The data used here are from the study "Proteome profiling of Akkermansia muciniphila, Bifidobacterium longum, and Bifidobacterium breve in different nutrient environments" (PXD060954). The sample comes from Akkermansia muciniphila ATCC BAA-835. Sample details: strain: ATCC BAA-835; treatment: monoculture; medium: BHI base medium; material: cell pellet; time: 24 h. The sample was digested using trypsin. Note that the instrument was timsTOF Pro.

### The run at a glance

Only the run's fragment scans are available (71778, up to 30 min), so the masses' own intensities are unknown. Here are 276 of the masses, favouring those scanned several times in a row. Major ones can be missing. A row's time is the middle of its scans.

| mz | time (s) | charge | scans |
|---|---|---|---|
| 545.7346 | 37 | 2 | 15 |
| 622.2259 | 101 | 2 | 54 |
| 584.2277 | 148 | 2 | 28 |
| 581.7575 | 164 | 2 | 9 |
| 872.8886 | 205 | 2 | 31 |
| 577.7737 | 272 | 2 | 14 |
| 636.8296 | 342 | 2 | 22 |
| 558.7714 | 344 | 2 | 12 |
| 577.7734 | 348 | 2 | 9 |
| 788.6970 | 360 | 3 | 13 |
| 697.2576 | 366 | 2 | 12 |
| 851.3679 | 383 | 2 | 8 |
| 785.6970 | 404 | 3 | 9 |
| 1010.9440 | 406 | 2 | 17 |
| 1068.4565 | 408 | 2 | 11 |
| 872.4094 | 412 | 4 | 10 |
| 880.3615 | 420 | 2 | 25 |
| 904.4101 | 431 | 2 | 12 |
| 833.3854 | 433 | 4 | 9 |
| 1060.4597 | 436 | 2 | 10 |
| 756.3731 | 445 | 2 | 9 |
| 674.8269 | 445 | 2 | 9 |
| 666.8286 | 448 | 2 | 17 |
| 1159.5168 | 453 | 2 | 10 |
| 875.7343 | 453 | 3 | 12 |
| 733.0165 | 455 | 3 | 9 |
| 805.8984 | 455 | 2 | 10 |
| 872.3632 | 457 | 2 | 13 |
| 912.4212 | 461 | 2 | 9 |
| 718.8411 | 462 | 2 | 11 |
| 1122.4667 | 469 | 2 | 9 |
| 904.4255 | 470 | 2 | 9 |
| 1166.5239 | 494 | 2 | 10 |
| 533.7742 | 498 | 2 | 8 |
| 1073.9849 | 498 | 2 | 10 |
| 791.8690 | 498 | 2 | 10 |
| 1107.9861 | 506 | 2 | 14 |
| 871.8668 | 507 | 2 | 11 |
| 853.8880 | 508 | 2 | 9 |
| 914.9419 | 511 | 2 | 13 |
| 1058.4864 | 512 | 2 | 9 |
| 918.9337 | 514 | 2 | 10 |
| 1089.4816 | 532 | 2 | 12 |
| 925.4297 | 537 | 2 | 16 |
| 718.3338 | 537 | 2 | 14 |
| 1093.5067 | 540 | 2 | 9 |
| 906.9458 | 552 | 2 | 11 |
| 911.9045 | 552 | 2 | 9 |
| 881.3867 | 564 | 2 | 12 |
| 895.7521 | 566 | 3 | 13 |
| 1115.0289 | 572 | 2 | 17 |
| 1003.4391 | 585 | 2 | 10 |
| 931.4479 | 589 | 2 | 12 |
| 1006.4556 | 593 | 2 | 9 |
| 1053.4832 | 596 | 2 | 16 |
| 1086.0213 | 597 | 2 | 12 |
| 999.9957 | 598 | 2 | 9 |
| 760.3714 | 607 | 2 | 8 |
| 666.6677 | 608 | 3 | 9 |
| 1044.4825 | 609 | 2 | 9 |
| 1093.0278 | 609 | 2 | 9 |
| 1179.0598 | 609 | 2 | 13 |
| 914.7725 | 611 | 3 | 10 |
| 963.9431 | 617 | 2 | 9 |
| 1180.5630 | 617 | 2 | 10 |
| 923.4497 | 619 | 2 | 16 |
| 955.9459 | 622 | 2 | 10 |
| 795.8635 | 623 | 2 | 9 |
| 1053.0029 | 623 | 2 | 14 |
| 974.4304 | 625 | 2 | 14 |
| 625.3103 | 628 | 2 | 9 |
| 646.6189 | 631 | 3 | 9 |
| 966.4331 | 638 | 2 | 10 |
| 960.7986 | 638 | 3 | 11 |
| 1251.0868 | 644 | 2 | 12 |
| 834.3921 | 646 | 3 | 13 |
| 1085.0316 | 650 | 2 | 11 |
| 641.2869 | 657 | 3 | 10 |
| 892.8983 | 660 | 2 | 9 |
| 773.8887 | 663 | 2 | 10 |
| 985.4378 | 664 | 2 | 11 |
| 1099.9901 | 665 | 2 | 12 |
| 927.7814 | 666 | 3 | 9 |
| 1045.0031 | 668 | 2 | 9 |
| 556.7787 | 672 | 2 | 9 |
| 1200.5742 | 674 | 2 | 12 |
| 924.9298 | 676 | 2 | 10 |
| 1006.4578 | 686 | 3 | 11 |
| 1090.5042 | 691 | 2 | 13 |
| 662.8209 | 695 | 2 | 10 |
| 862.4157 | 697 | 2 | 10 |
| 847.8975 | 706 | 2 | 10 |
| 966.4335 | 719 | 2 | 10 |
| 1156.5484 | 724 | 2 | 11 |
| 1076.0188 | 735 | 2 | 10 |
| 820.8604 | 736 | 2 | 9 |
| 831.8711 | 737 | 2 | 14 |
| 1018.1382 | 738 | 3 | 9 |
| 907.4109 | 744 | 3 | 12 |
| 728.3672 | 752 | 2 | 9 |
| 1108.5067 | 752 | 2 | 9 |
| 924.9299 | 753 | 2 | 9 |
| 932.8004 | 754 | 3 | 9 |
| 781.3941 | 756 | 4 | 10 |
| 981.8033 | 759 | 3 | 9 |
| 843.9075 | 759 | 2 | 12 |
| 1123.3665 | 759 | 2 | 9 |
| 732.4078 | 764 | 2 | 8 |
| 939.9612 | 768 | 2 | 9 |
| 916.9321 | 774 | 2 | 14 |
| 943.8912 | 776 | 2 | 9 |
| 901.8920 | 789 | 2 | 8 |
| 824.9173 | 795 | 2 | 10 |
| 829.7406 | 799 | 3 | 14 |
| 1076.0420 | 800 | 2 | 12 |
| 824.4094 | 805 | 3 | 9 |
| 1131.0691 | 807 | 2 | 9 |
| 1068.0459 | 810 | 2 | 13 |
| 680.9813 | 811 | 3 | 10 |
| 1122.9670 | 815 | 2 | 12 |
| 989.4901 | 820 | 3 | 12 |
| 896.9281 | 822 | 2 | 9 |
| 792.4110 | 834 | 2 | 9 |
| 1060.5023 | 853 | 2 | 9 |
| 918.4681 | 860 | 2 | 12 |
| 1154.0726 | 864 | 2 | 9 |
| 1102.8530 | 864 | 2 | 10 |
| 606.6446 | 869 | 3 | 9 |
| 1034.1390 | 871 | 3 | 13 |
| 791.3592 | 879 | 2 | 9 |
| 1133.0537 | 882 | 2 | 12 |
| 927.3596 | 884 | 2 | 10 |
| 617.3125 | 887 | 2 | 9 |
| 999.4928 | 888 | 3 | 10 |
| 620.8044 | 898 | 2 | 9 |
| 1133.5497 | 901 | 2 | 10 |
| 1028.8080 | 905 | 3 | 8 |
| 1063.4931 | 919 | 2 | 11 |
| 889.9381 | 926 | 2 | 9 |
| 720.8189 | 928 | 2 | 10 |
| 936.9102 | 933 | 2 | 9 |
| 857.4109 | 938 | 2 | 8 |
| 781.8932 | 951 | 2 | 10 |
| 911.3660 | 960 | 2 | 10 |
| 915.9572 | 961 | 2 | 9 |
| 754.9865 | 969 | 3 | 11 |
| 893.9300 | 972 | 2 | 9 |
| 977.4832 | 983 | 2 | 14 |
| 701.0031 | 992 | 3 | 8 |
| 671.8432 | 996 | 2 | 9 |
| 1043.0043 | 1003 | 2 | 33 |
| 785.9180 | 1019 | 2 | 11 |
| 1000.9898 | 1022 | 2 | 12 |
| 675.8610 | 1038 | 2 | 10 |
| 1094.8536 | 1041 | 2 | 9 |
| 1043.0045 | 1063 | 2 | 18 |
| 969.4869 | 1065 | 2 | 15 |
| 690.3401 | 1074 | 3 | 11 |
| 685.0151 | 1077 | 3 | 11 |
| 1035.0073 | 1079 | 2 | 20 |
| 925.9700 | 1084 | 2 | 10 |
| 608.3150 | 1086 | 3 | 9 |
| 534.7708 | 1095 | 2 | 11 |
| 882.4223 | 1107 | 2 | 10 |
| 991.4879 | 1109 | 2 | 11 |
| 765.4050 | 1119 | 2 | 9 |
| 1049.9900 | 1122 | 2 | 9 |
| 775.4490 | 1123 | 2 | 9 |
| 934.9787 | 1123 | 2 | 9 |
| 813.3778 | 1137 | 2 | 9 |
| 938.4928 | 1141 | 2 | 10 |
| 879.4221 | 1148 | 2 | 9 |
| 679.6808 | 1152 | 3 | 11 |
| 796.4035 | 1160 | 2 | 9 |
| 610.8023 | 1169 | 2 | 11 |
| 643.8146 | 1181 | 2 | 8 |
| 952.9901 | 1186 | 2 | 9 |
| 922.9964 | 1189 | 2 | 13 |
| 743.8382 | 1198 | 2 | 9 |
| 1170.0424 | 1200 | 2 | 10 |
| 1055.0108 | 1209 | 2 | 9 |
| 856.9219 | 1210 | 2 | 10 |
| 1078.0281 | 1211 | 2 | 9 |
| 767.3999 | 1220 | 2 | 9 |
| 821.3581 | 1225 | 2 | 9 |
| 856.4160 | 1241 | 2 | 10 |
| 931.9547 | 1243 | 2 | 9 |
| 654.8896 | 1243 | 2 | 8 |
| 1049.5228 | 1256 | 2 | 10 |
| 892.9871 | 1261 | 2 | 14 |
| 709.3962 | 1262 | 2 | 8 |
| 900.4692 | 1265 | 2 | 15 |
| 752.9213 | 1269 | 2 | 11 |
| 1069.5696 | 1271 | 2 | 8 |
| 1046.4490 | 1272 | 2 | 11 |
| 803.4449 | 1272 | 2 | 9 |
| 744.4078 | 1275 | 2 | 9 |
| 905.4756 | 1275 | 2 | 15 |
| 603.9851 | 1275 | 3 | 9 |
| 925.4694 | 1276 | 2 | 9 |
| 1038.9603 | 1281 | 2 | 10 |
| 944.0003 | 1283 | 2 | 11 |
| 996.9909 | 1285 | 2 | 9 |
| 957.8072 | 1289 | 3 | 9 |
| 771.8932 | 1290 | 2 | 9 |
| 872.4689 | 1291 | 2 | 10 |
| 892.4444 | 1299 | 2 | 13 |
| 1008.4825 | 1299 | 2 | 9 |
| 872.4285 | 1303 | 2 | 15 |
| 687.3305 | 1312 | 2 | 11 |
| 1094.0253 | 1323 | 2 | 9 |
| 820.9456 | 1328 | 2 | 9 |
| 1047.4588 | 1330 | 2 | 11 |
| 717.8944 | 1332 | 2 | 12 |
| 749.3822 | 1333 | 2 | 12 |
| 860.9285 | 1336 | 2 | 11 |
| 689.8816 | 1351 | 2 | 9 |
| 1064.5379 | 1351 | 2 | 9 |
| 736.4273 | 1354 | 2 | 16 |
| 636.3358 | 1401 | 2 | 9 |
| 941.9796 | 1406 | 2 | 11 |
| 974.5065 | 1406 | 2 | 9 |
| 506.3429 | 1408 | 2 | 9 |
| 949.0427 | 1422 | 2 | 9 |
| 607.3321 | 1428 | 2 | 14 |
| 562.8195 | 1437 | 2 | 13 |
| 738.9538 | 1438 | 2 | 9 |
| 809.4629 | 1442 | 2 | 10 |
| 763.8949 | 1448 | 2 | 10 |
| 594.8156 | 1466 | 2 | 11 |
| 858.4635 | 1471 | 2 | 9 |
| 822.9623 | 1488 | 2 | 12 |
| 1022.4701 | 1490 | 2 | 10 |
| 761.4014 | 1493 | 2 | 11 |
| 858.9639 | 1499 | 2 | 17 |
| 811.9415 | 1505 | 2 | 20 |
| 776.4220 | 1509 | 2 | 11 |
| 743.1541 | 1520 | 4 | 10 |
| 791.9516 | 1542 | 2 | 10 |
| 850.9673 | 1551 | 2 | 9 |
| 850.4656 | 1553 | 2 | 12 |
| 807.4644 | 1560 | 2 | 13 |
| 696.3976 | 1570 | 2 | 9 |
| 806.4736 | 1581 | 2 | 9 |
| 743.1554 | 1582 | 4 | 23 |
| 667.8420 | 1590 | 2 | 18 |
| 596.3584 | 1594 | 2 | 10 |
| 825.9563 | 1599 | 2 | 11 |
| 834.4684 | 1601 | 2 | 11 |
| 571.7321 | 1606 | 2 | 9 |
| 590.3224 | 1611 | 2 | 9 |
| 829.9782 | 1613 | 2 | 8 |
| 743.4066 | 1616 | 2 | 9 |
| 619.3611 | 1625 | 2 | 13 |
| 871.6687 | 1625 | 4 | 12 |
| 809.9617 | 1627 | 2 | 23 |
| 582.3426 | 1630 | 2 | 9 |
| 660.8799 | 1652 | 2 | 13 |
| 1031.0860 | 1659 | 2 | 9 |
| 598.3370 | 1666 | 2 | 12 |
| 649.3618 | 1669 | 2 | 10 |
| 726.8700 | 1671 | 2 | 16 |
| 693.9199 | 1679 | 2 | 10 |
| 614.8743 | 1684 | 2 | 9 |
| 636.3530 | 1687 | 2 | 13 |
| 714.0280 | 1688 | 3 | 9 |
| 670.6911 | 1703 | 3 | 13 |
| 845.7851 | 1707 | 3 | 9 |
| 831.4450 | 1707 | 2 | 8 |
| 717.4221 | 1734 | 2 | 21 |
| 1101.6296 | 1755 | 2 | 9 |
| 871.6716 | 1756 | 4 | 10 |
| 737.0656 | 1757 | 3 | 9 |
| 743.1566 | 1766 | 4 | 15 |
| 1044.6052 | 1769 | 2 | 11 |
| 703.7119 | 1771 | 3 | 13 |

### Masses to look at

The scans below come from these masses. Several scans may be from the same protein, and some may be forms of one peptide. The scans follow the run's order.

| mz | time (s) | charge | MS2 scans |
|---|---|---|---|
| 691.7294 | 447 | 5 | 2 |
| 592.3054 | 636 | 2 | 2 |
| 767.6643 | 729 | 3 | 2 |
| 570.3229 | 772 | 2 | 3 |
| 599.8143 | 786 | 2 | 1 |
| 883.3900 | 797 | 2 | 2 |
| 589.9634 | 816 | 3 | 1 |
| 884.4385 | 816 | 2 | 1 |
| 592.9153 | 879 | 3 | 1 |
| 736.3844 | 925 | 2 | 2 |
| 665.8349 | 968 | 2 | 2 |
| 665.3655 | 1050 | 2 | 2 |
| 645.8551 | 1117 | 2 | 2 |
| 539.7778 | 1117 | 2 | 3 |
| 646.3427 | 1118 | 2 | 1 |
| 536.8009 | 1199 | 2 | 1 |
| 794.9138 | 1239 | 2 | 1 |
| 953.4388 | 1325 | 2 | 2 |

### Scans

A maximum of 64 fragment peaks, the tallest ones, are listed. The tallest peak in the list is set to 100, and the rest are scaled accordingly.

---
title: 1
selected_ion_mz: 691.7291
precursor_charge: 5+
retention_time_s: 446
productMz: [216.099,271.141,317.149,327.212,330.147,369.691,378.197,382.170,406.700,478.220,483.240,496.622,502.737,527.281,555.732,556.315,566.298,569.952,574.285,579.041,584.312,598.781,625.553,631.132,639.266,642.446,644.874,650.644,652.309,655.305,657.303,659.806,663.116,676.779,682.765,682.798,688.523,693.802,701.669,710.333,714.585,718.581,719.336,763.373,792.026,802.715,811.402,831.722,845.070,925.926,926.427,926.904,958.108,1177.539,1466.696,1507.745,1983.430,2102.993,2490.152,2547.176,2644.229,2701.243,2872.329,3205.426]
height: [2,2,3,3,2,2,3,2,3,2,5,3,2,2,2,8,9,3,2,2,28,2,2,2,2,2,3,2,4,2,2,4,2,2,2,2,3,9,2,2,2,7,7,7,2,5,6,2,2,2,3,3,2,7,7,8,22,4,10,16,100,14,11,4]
Best candidate: no reliable match

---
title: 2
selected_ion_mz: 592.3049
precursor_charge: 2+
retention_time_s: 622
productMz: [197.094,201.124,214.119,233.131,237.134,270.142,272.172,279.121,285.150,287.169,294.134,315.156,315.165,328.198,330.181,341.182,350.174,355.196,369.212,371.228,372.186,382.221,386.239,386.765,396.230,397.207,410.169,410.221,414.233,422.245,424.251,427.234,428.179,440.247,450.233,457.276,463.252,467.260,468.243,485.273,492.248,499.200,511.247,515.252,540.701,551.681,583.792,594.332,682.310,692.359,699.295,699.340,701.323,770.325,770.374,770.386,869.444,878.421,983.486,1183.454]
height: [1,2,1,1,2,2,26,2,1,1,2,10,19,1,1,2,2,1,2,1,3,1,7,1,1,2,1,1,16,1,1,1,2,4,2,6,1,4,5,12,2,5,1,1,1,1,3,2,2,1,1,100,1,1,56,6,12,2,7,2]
Best candidate: SLNVAPSQDPR, almost certain
Protein: Acetolactate synthase small subunit (Amuc_0809, B2UQA7)
Fragment annotation:
201.124: b2+
214.119: int(NV)
272.172: y2+
287.169: a3+
315.165: b3+
350.174: y6++
355.196: int(VAPS)
386.239: a4+
397.207: b4-NH3+
414.233: b4+
428.179: int(PSQD)
457.276: a5+
467.260: b5-H2O+
468.243: b5-NH3+
485.273: b5+
492.248: y9++
515.252: y4+
583.792: precursor-NH3++
682.310: y6-NH3+
699.340: y6+
770.374: y7+
869.444: y8+
983.486: y9+

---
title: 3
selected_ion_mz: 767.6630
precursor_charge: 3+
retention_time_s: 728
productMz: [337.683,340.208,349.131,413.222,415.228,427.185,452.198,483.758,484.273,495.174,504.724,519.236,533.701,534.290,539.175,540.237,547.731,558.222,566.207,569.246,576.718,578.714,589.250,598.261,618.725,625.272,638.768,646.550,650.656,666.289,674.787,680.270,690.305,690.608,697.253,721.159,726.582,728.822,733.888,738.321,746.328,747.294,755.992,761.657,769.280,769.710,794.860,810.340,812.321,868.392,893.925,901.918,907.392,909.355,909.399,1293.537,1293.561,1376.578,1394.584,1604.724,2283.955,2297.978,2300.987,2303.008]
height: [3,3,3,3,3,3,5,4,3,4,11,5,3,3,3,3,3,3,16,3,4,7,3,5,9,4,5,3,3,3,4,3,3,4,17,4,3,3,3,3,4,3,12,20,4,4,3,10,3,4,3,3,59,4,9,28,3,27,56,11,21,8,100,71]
Best candidate: EGADVNHQNAAGETPLMAC(cam)C(cam)R, highly likely
Protein: Ankyrin (Amuc_1548, B2ULI2)
Fragment annotation:
349.131: y5++
413.222: int(PLMA)
495.174: y3+
504.724: y8++
566.207: y4+
569.246: y9++
589.250: y10-NH3++
638.768: b13-NH3++
697.253: y5+
746.328: b15++
761.657: precursor-H2O+++
810.340: y6+
868.392: b17++
907.392: y7+
1293.537: b13+
1376.578: b14-H2O+
1394.584: b14+
1604.724: b16+
2300.987: precursor+

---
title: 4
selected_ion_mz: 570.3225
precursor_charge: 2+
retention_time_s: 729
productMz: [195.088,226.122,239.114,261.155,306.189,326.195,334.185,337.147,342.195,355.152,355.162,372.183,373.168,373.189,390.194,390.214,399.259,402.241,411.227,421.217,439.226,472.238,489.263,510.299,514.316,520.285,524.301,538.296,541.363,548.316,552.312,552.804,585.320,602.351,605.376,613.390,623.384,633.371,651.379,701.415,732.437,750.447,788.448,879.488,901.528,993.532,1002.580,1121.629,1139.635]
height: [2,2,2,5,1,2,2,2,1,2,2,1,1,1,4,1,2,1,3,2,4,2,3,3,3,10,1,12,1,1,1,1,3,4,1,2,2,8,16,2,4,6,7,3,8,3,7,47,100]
Best candidate: HTISVLVENK, almost certain
Protein: Acetolactate synthase small subunit (Amuc_0809, B2UQA7)
Fragment annotation:
239.114: b2+
261.155: y2+
326.195: b6++
334.185: b3-H2O+
372.183: y3-H2O+
373.168: y3-NH3+
390.194: y3+
399.259: int(SVLV)
421.217: b4-H2O+
439.226: b4+
472.238: y4-NH3+
489.263: y4+
510.299: a5+
520.285: b5-H2O+
538.296: b5+
585.320: y5-NH3+
602.351: y5+
623.384: a6+
633.371: b6-H2O+
651.379: b6+
701.415: y6+
732.437: b7-H2O+
750.447: b7+
788.448: y7+
879.488: b8+
901.528: y8+
993.532: b9+
1002.580: y9+
1139.635: precursor+

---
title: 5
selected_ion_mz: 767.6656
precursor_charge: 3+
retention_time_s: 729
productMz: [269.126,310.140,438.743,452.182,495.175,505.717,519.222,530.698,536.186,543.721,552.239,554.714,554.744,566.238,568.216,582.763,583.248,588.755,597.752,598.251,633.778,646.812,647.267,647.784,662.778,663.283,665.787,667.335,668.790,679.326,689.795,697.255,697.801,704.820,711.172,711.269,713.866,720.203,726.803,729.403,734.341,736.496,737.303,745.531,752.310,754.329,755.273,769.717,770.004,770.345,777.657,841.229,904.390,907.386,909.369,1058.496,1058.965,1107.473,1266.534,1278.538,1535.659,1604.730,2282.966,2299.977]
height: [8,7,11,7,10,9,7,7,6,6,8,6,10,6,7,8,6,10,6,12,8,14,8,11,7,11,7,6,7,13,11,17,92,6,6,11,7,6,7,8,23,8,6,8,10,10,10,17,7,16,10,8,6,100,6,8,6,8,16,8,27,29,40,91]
The same precursor as scan 3 and at about the same time. Recurring here: scan 3's b16+, y3+, y5+ and y7+.
Best candidate: EGADVNHQNAAGETPLMAC(cam)C(cam)R, highly likely
Protein: Ankyrin (Amuc_1548, B2ULI2)
Fragment annotation:
495.175: y3+
582.763: b12++
588.755: y10-H2O++
597.752: y10++
647.267: b13++
668.790: y12++
697.255: y5+
697.801: b14++
737.303: b15-H2O++
907.386: y7+
1107.473: b11+
1604.730: b16+

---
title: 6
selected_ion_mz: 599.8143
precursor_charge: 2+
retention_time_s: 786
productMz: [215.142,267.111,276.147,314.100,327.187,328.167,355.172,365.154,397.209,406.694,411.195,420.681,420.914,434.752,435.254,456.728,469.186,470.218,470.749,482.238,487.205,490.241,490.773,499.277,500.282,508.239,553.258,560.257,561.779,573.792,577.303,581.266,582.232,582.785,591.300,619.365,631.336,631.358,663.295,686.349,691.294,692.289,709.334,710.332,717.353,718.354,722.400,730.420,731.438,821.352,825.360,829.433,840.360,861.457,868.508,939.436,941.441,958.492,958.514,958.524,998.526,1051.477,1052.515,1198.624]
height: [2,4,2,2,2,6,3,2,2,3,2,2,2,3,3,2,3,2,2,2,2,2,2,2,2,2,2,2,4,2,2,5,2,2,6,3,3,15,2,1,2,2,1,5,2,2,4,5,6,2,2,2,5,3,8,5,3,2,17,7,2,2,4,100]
Best candidate: SNEHLQMVLK, almost certain
Protein: Ankyrin (Amuc_1548, B2ULI2)
Fragment annotation:
314.100: b3-NH3+
355.172: b6++
420.681: b7++
434.752: y7++
435.254: y7++ iso1
470.218: b8++
490.773: y8-NH3++
499.277: y8++
581.266: b5+
591.300: precursor-NH3++
692.289: b6-NH3+
709.334: b6+
731.438: y6+
840.360: b7+
868.508: y7+
939.436: b8+
1052.515: b9+
1198.624: precursor+

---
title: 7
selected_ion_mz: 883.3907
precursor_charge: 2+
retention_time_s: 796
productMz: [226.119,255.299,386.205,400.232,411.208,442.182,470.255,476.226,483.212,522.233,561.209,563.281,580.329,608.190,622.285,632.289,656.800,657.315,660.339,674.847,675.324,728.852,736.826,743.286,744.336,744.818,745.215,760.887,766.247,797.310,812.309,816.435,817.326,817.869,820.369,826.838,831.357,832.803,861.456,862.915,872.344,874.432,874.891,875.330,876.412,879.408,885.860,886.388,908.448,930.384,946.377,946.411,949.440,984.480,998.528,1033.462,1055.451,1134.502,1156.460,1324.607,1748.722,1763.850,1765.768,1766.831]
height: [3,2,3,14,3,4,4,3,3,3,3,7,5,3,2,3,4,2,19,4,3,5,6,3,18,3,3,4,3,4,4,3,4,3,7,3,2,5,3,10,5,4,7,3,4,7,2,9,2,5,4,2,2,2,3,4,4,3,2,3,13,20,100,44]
Best candidate: MFPQQEQGC(cam)PYPGAR, more likely than not
Protein: TfoX domain protein (Amuc_2174, B2UPV3), if the peptide is right
Fragment annotation:
400.232: y4+
632.289: b5+
660.339: y6+
744.336: y13++
817.869: y14++
820.369: y7+
872.344: b7-NH3+
874.891: precursor-NH3++
946.411: b8+
1134.502: y10+
1765.768: precursor+

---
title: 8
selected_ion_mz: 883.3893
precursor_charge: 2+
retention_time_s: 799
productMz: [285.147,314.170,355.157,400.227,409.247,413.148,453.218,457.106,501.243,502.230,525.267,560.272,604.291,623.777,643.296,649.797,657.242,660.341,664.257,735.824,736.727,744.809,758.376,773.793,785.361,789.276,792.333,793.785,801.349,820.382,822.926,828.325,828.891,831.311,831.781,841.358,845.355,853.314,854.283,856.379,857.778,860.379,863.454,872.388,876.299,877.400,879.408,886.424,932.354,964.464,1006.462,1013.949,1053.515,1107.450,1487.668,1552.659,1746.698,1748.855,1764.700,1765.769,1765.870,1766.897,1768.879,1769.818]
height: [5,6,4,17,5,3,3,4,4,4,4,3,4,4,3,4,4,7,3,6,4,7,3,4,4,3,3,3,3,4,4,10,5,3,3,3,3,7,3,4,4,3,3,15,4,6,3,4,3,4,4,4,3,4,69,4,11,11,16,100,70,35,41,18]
Best candidate: MFPQQEQGC(cam)PYPGAR, about even
Protein: TfoX domain protein (Amuc_2174, B2UPV3), if the peptide is right
Fragment annotation:
400.227: y4+
660.341: y6+
735.824: y13-NH3++
820.382: y7+
860.379: y8-NH3+
877.400: y8+
1487.668: y13+
1765.769: precursor+

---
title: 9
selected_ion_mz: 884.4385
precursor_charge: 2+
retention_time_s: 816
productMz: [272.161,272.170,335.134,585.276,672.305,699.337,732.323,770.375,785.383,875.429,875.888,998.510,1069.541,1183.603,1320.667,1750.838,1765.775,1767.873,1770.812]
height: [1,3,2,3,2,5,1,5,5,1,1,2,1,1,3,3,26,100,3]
Compared with scan 2, the neutral mass is about 584.27 Da heavier. Shared peaks include scan 2's y2+, y6+ and y7+. Shifted by that mass: scan 2's b2+ to 785.383 (b7+ here), b4+ to 998.510 (b9+ here), b5+ to 1069.541 (b10+ here).
Best candidate: GYNIHSLNVAPSQDPR, almost certain
Protein: Acetolactate synthase small subunit (Amuc_0809, B2UQA7)
Fragment annotation:
272.170: y2+
335.134: b3+
585.276: b5+
672.305: b6+
699.337: y6+
770.375: y7+
785.383: b7+
875.429: precursor-H2O++
998.510: b9+
1069.541: b10+
1183.603: y11+
1320.667: y12+
1767.873: precursor+

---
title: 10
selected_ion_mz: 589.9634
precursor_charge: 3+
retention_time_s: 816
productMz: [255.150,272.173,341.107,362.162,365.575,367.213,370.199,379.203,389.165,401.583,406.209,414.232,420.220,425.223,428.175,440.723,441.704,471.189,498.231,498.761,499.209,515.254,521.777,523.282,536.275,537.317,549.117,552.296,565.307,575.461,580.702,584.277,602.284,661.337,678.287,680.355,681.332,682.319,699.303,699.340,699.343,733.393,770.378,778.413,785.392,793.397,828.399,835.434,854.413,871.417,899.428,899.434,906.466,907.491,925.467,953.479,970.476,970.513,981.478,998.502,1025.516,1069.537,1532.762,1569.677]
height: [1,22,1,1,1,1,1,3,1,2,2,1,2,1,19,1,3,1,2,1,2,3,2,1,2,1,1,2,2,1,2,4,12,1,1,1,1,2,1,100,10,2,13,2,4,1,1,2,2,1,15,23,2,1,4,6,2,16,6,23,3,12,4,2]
The same neutral mass as scan 9, in a different charge state and at about the same time. Shared peaks include scan 9's b7+, b9+, b10+, y2+, y6+ and y7+.
Best candidate: GYNIHSLNVAPSQDPR, highly likely
Protein: Acetolactate synthase small subunit (Amuc_0809, B2UQA7)
Fragment annotation:
272.173: y2+
414.232: int(SLNV)
428.175: int(PSQD)
441.704: b8-NH3++
498.231: y4-NH3+
515.254: y4+
602.284: y5+
681.332: y6-H2O+
682.319: y6-NH3+
699.343: y6+
770.378: y7+
785.392: b7+
899.434: b8+
970.513: a9+
981.478: b9-NH3+
998.502: b9+
1069.537: b10+

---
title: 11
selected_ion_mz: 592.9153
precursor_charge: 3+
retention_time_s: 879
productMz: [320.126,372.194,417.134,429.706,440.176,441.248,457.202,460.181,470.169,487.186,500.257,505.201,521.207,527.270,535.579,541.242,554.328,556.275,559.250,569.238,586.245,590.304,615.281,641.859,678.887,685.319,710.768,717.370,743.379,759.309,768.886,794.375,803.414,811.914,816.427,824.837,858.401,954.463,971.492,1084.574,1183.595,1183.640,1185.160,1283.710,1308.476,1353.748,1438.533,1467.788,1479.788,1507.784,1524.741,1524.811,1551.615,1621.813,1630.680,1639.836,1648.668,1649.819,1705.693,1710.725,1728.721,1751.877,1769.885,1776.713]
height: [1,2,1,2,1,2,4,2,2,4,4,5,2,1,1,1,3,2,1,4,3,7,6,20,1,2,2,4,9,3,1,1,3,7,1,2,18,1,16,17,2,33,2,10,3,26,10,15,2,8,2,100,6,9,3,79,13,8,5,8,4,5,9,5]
Best candidate: not identified

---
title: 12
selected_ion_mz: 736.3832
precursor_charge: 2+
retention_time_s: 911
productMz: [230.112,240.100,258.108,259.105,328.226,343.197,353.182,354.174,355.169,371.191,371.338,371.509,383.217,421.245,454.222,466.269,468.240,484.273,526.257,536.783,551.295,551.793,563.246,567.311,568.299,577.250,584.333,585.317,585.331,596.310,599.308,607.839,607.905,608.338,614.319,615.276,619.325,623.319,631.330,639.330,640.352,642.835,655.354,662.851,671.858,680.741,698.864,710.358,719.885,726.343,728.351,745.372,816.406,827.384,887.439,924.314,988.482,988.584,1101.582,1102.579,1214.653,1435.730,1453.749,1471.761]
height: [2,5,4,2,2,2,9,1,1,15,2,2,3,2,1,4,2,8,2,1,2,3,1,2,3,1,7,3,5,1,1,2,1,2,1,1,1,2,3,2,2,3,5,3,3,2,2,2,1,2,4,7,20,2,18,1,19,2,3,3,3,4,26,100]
Best candidate: EQILTAANFTAHR, almost certain
Protein: Ankyrin (Amuc_1548, B2ULI2)
Fragment annotation:
230.112: a2+
240.100: b2-H2O+
258.108: b2+
343.197: a3+
353.182: b3-H2O+
371.191: b3+
383.217: y3+
466.269: b4-H2O+
484.273: b4+
551.295: y10++
567.311: b5-H2O+
568.299: b5-NH3+
585.317: b5+
607.839: y11++
608.338: y11++ iso1
631.330: y5+
639.330: b6-NH3+
662.851: y12-H2O++
671.858: y12++
710.358: b7-NH3+
728.351: y6-NH3+
745.372: y6+
816.406: y7+
887.439: y8+
988.482: y9+
1101.582: y10+
1102.579: y10+ iso1
1214.653: y11+
1471.761: precursor+

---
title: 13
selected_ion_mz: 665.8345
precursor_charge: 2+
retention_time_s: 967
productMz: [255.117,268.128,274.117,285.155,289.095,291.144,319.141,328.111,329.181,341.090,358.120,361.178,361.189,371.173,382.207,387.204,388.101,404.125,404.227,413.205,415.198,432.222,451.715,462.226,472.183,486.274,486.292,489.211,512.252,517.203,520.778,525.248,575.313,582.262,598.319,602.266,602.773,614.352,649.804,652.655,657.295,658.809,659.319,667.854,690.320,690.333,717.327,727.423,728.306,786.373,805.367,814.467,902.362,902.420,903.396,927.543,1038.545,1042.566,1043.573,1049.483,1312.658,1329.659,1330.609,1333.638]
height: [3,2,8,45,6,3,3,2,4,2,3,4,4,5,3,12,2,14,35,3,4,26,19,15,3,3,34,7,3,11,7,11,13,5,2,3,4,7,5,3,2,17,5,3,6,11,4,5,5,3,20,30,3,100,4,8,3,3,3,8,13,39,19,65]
Best candidate: C(cam)GADISLQPELK, almost certain
Protein: Ankyrin (Amuc_1548, B2ULI2)
Fragment annotation:
289.095: b3+
404.125: b4+
486.292: y4+
489.211: a5+
517.203: b5+
614.352: y5+
717.327: b7+
727.423: y6+
814.467: y7+
927.543: y8+
1042.566: y9+
1043.573: y9+ iso1

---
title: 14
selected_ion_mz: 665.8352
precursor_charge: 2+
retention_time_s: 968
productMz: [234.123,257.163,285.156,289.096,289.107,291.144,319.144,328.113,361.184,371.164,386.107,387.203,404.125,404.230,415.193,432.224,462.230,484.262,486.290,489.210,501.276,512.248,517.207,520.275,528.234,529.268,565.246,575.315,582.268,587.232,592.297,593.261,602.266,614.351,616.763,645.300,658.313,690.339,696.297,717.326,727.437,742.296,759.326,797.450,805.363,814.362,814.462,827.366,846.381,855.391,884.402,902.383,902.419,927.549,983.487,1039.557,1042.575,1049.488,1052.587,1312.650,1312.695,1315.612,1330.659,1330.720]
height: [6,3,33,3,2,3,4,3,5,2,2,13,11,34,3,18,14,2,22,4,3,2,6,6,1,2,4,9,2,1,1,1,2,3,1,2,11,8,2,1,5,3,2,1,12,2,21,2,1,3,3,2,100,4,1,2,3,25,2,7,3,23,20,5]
The same precursor as scan 13 and at about the same time. Recurring here: scan 13's b5+, b7+, y4+, y5+, y6+, y7+, y8+ and y9+.
Best candidate: C(cam)GADISLQPELK, almost certain
Protein: Ankyrin (Amuc_1548, B2ULI2)
Fragment annotation:
289.096: b3+
386.107: b4-H2O+
404.125: b4+
486.290: y4+
489.210: a5+
517.207: b5+
614.351: y5+
717.326: b7+
727.437: y6+
797.450: y7-NH3+
814.462: y7+
827.366: b8-H2O+
927.549: y8+
1042.575: y9+
1330.659: precursor+

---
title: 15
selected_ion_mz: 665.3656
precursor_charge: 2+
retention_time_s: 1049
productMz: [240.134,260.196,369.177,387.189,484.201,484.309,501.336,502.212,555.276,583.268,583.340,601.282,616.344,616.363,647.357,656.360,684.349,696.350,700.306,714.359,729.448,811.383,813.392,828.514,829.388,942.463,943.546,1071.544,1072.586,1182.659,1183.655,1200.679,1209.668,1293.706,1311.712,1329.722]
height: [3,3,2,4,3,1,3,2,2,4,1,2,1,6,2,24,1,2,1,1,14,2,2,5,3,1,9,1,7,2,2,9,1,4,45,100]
Best candidate: EKEDVLDQIIK, almost certain
Protein: Acetolactate synthase small subunit (Amuc_0809, B2UQA7)
Fragment annotation:
240.134: b2-H2O+
260.196: y2+
369.177: b3-H2O+
387.189: b3+
484.201: b4-H2O+
484.309: y4-NH3+
501.336: y4+
502.212: b4+
583.268: b5-H2O+
601.282: b5+
616.363: y5+
656.360: precursor-H2O++
696.350: b6-H2O+
714.359: b6+
729.448: y6+
811.383: b7-H2O+
828.514: y7+
829.388: b7+
943.546: y8+
1072.586: y9+
1182.659: y10-H2O+
1183.655: y10-NH3+
1200.679: y10+
1329.722: precursor+

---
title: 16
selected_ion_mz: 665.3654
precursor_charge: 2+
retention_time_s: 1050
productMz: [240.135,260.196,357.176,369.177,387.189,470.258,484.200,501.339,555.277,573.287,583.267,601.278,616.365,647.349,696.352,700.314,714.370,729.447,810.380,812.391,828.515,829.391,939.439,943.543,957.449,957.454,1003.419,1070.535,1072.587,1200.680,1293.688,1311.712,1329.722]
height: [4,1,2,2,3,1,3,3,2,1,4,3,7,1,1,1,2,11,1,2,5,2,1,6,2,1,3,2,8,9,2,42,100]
The same precursor as scan 15 and at about the same time. Shared peaks include that scan's y2+, y4+, y5+, y6+, y7+, y8+, y9+ and y10+.
Best candidate: EKEDVLDQIIK, almost certain
Protein: Acetolactate synthase small subunit (Amuc_0809, B2UQA7)
Fragment annotation:
240.135: b2-H2O+
260.196: y2+
357.176: int(LDQ)
369.177: b3-H2O+
387.189: b3+
470.258: int(LDQI)
484.200: b4-H2O+
501.339: y4+
573.287: a5+
583.267: b5-H2O+
601.278: b5+
616.365: y5+
696.352: b6-H2O+
714.370: b6+
729.447: y6+
828.515: y7+
829.391: b7+
939.439: b8-H2O+
943.543: y8+
957.454: b8+
1070.535: b9+
1072.587: y9+
1200.680: y10+
1329.722: precursor+

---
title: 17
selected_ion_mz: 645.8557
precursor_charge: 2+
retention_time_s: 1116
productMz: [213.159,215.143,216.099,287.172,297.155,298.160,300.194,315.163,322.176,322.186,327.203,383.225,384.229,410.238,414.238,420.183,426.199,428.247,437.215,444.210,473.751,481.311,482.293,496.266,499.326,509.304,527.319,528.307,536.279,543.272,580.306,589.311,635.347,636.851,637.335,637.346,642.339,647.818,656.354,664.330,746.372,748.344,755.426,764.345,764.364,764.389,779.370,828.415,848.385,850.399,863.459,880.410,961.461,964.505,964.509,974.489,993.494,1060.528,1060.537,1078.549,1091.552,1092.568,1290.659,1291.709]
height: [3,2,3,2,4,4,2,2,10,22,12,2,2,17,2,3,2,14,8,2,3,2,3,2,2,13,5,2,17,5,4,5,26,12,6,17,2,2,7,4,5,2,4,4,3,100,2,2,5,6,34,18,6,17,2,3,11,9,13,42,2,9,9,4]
Best candidate: LVNTVEVVDFR, almost certain
Protein: Acetolactate synthase small subunit (Amuc_0809, B2UQA7)
Fragment annotation:
213.159: b2+
216.099: int(NT)
297.155: int(VNT-H2O)
315.163: int(VNT)
322.186: y2+
327.203: b3+
410.238: b4-H2O+
420.183: y3-NH3+
428.247: b4+
437.215: y3+
444.210: int(NTVE)
473.751: y8-H2O++
509.304: b5-H2O+
527.319: b5+
536.279: y4+
580.306: y10-H2O++
589.311: y10++
635.347: y5+
636.851: precursor-H2O++
637.346: precursor-NH3++
656.354: b6+
746.372: y6-H2O+
755.426: b7+
764.389: y6+
863.459: y7+
964.509: y8+
1060.537: y9-H2O+
1078.549: y9+
Probably co-isolated: TVVITDINDFR [z=2] - y6+ 779.370, y7+ 880.410, y8+ 993.494, y9+ 1092.568

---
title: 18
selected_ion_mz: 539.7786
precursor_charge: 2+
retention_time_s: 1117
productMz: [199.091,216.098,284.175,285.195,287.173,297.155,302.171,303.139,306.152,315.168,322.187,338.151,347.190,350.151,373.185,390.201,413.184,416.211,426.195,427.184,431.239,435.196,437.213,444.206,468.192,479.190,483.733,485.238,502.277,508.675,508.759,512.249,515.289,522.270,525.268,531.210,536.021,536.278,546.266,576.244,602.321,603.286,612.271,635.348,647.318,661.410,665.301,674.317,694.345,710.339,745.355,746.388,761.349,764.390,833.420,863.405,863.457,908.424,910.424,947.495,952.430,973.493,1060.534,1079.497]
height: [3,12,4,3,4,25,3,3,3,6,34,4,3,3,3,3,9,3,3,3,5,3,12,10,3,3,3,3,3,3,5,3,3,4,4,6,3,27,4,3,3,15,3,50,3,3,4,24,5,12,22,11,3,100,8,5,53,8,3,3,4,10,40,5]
Compared with scan 17, this peptide measures about 212.15 Da lighter. Shared peaks include that scan's y2+, y3+, y4+, y5+, y6+ and y7+. Moved by the same mass: that scan's b4+ to 216.098 (b2+ here), b5+ to 315.168 (b3+ here), b6+ to 444.206 (b4+ here).
Best candidate: NTVEVVDFR, almost certain
Protein: Acetolactate synthase small subunit (Amuc_0809, B2UQA7)
Fragment annotation:
216.098: b2+
287.173: a3+
297.155: b3-H2O+
315.168: b3+
322.187: y2+
416.211: a4+
426.195: b4-H2O+
427.184: b4-NH3+
437.213: y3+
444.206: b4+
525.268: b5-H2O+
536.278: y4+
635.348: y5+
746.388: y6-H2O+
764.390: y6+
863.457: y7+
947.495: y8-NH3+

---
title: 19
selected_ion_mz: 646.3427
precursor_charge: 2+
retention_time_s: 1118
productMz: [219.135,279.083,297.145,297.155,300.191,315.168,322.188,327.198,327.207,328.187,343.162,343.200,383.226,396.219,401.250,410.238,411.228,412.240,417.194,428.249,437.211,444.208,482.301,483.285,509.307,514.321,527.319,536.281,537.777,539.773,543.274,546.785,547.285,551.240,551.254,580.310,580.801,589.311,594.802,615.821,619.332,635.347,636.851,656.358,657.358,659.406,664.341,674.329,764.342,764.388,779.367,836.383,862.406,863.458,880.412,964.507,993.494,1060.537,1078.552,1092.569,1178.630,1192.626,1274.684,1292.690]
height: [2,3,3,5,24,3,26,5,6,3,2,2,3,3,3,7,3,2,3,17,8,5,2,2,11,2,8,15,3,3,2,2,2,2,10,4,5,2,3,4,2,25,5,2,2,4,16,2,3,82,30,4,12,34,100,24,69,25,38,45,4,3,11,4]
Best candidate: LVNTVEVVDFR selected as M+1, highly likely
Protein: Acetolactate synthase small subunit (Amuc_0809, B2UQA7)
Fragment annotation:
322.188: y2+
327.207: b3+
328.187: int(VEV)
410.238: b4-H2O+
411.228: b4-NH3+
428.249: b4+
437.211: y3+
444.208: int(NTVE)
509.307: b5-H2O+
527.319: b5+
536.281: y4+
539.773: y9++
580.310: y10-H2O++
580.801: y10-NH3++
589.311: y10++
635.347: y5+
636.851: precursor-H2O++
656.358: b6+
657.358: b6+ iso1
764.388: y6+
863.458: y7+
964.507: y8+
1060.537: y9-H2O+
1078.552: y9+

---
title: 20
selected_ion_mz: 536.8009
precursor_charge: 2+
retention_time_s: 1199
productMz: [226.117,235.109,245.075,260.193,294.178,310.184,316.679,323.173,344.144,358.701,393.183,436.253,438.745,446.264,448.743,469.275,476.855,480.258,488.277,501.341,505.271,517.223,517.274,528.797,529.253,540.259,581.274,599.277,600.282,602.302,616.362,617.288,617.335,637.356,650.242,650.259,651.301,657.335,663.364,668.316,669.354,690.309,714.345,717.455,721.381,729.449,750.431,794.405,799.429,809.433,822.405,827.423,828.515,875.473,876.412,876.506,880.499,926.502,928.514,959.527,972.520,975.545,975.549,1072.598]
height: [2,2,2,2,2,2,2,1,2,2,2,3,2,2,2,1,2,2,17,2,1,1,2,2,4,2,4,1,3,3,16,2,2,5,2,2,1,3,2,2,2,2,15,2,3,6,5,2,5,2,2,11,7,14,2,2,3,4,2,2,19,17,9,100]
Against scan 16, this peptide measures about 257.13 Da lighter. The peaks in common include scan 16's y2+, y4+, y5+, y6+ and y7+. Shifted by that mass: scan 16's b5+ to 344.144 (b3+ here).
Best candidate: EDVLDQIIK, about even
Protein: Acetolactate synthase small subunit (Amuc_0809, B2UQA7), if the peptide is right
Fragment annotation:
245.075: b2+
260.193: y2+
344.144: b3+
501.341: y4+
616.362: y5+
729.449: y6+
828.515: y7+
926.502: y8-NH3+

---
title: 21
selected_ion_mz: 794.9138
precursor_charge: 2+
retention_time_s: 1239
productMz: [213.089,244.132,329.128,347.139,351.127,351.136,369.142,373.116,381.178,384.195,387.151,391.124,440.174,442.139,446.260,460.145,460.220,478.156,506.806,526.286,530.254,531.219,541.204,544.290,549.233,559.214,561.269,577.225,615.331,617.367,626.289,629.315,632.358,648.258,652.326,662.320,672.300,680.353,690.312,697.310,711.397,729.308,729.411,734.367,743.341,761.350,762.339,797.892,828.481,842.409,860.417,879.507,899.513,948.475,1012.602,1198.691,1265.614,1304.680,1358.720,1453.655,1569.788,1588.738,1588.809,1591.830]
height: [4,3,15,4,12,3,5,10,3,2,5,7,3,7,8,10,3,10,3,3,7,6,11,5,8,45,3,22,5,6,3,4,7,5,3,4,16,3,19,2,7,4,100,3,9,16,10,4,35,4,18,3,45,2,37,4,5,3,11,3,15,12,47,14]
Best candidate: ETC(cam)SVLAVPSVLEGK, almost certain
Protein: TfoX domain protein (Amuc_2174, B2UPV3)
Fragment annotation:
213.089: b2-H2O+
329.128: int(C(cam)SV-H2O)
347.139: int(C(cam)SV)
373.116: b3-H2O+
391.124: b3+
446.260: y4+
460.145: b4-H2O+
460.220: int(C(cam)SVL)
478.156: b4+
506.806: y10++
526.286: int(PSVLE)
549.233: a5+
559.214: b5-H2O+
577.225: b5+
615.331: y6-NH3+
632.358: y6+
672.300: b6-H2O+
690.312: b6+
711.397: y7-H2O+
729.411: y7+
743.341: b7-H2O+
761.350: b7+
828.481: y8+
842.409: b8-H2O+
860.417: b8+
899.513: y9+
1012.602: y10+
1198.691: y12+
1358.720: y13+
1588.809: precursor+

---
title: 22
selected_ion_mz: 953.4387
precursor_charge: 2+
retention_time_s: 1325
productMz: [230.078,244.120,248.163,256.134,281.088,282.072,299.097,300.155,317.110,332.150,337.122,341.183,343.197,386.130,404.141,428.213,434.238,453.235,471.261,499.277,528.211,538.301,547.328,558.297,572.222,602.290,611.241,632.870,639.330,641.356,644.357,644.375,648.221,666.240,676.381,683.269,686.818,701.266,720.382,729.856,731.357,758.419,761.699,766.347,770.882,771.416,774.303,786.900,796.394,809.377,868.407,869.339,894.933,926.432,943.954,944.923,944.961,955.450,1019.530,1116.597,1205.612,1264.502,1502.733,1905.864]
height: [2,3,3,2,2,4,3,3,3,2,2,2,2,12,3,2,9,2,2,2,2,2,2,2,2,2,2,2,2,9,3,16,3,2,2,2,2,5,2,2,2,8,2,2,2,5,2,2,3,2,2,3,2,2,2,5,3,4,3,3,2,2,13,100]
Best candidate: NDSSPAEWNFNPIWTK, almost certain
Protein: Ankyrin (Amuc_1548, B2ULI2)
Fragment annotation:
230.078: b2+
248.163: y2+
299.097: b3-H2O+
317.110: b3+
386.130: b4-H2O+
404.141: b4+
434.238: y3+
547.328: y4+
572.222: b6+
644.375: y5+
683.269: b7-H2O+
701.266: b7+
758.419: y6+
869.339: b8-H2O+
944.923: precursor-NH3++
1019.530: y8+
1205.612: y9+
1502.733: y12+
1905.864: precursor+

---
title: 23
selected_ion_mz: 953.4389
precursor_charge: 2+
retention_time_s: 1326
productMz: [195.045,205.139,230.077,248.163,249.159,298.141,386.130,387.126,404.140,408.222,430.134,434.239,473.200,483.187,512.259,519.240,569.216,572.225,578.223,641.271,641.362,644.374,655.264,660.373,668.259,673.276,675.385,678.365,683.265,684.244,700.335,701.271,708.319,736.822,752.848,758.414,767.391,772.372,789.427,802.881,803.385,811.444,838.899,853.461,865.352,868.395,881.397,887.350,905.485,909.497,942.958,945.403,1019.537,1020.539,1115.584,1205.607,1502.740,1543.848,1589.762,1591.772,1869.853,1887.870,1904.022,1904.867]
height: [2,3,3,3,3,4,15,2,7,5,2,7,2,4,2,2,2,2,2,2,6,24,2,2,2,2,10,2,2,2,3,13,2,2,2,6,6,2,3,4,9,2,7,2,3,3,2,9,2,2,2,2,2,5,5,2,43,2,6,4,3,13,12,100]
Same precursor as scan 22 and at about the same time. The peaks in common include scan 22's b7+, y2+, y3+, y5+, y6+, y8+, y9+ and y12+.
Best candidate: NDSSPAEWNFNPIWTK, almost certain
Protein: Ankyrin (Amuc_1548, B2ULI2)
Fragment annotation:
230.077: b2+
248.163: y2+
298.141: int(PAE)
386.130: b4-H2O+
404.140: b4+
434.239: y3+
483.187: b5-H2O+
572.225: b6+
644.374: y5+
673.276: a7+
683.265: b7-H2O+
684.244: b7-NH3+
701.271: b7+
758.414: y6+
838.899: y14++
887.350: b8+
905.485: y7+
1019.537: y8+
1205.607: y9+
1502.740: y12+
1589.762: y13+

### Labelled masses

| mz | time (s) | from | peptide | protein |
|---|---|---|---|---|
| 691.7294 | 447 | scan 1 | unassigned | - |
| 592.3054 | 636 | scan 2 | SLNVAPSQDPR | Acetolactate synthase small subunit (B2UQA7) |
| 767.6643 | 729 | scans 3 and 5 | EGADVNHQNAAGETPLMAC(cam)C(cam)R | Ankyrin (B2ULI2) |
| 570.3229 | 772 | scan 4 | HTISVLVENK | Acetolactate synthase small subunit (B2UQA7) |
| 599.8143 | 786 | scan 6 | SNEHLQMVLK | Ankyrin (B2ULI2) |
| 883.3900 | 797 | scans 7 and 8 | MFPQQEQGC(cam)PYPGAR (uncertain) | TfoX domain protein (B2UPV3), if the peptide is right |
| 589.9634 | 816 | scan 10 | GYNIHSLNVAPSQDPR | Acetolactate synthase small subunit (B2UQA7) |
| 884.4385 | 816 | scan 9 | GYNIHSLNVAPSQDPR | Acetolactate synthase small subunit (B2UQA7) |
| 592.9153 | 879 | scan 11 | unassigned | - |
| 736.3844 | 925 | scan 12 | EQILTAANFTAHR | Ankyrin (B2ULI2) |
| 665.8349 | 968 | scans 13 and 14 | C(cam)GADISLQPELK | Ankyrin (B2ULI2) |
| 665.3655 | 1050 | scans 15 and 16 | EKEDVLDQIIK | Acetolactate synthase small subunit (B2UQA7) |
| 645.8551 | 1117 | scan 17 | LVNTVEVVDFR | Acetolactate synthase small subunit (B2UQA7) |
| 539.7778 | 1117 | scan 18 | NTVEVVDFR | Acetolactate synthase small subunit (B2UQA7) |
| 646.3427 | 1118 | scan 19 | LVNTVEVVDFR selected as M+1 | Acetolactate synthase small subunit (B2UQA7) |
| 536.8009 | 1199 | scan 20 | EDVLDQIIK (uncertain) | Acetolactate synthase small subunit (B2UQA7), if the peptide is right |
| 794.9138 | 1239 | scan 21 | ETC(cam)SVLAVPSVLEGK | TfoX domain protein (B2UPV3) |
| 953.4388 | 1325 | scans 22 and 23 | NDSSPAEWNFNPIWTK | Ankyrin (B2ULI2) |

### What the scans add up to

- Scans 2, 4, 9, 10, 15, 16, 17, 18 and 19: 6 peptides of Acetolactate synthase small subunit (Amuc_0809, B2UQA7). These scans cover residues 4-13, 28-43, 53-63 and 68-78 of its 160 residues. Scan 20 may belong here too.
- Scans 3, 5, 6, 12, 13, 14, 22 and 23: 5 peptides of Ankyrin (Amuc_1548, B2ULI2). These scans cover residues 35-50, 54-66, 241-252, 363-383 and 428-437 of its 453 residues.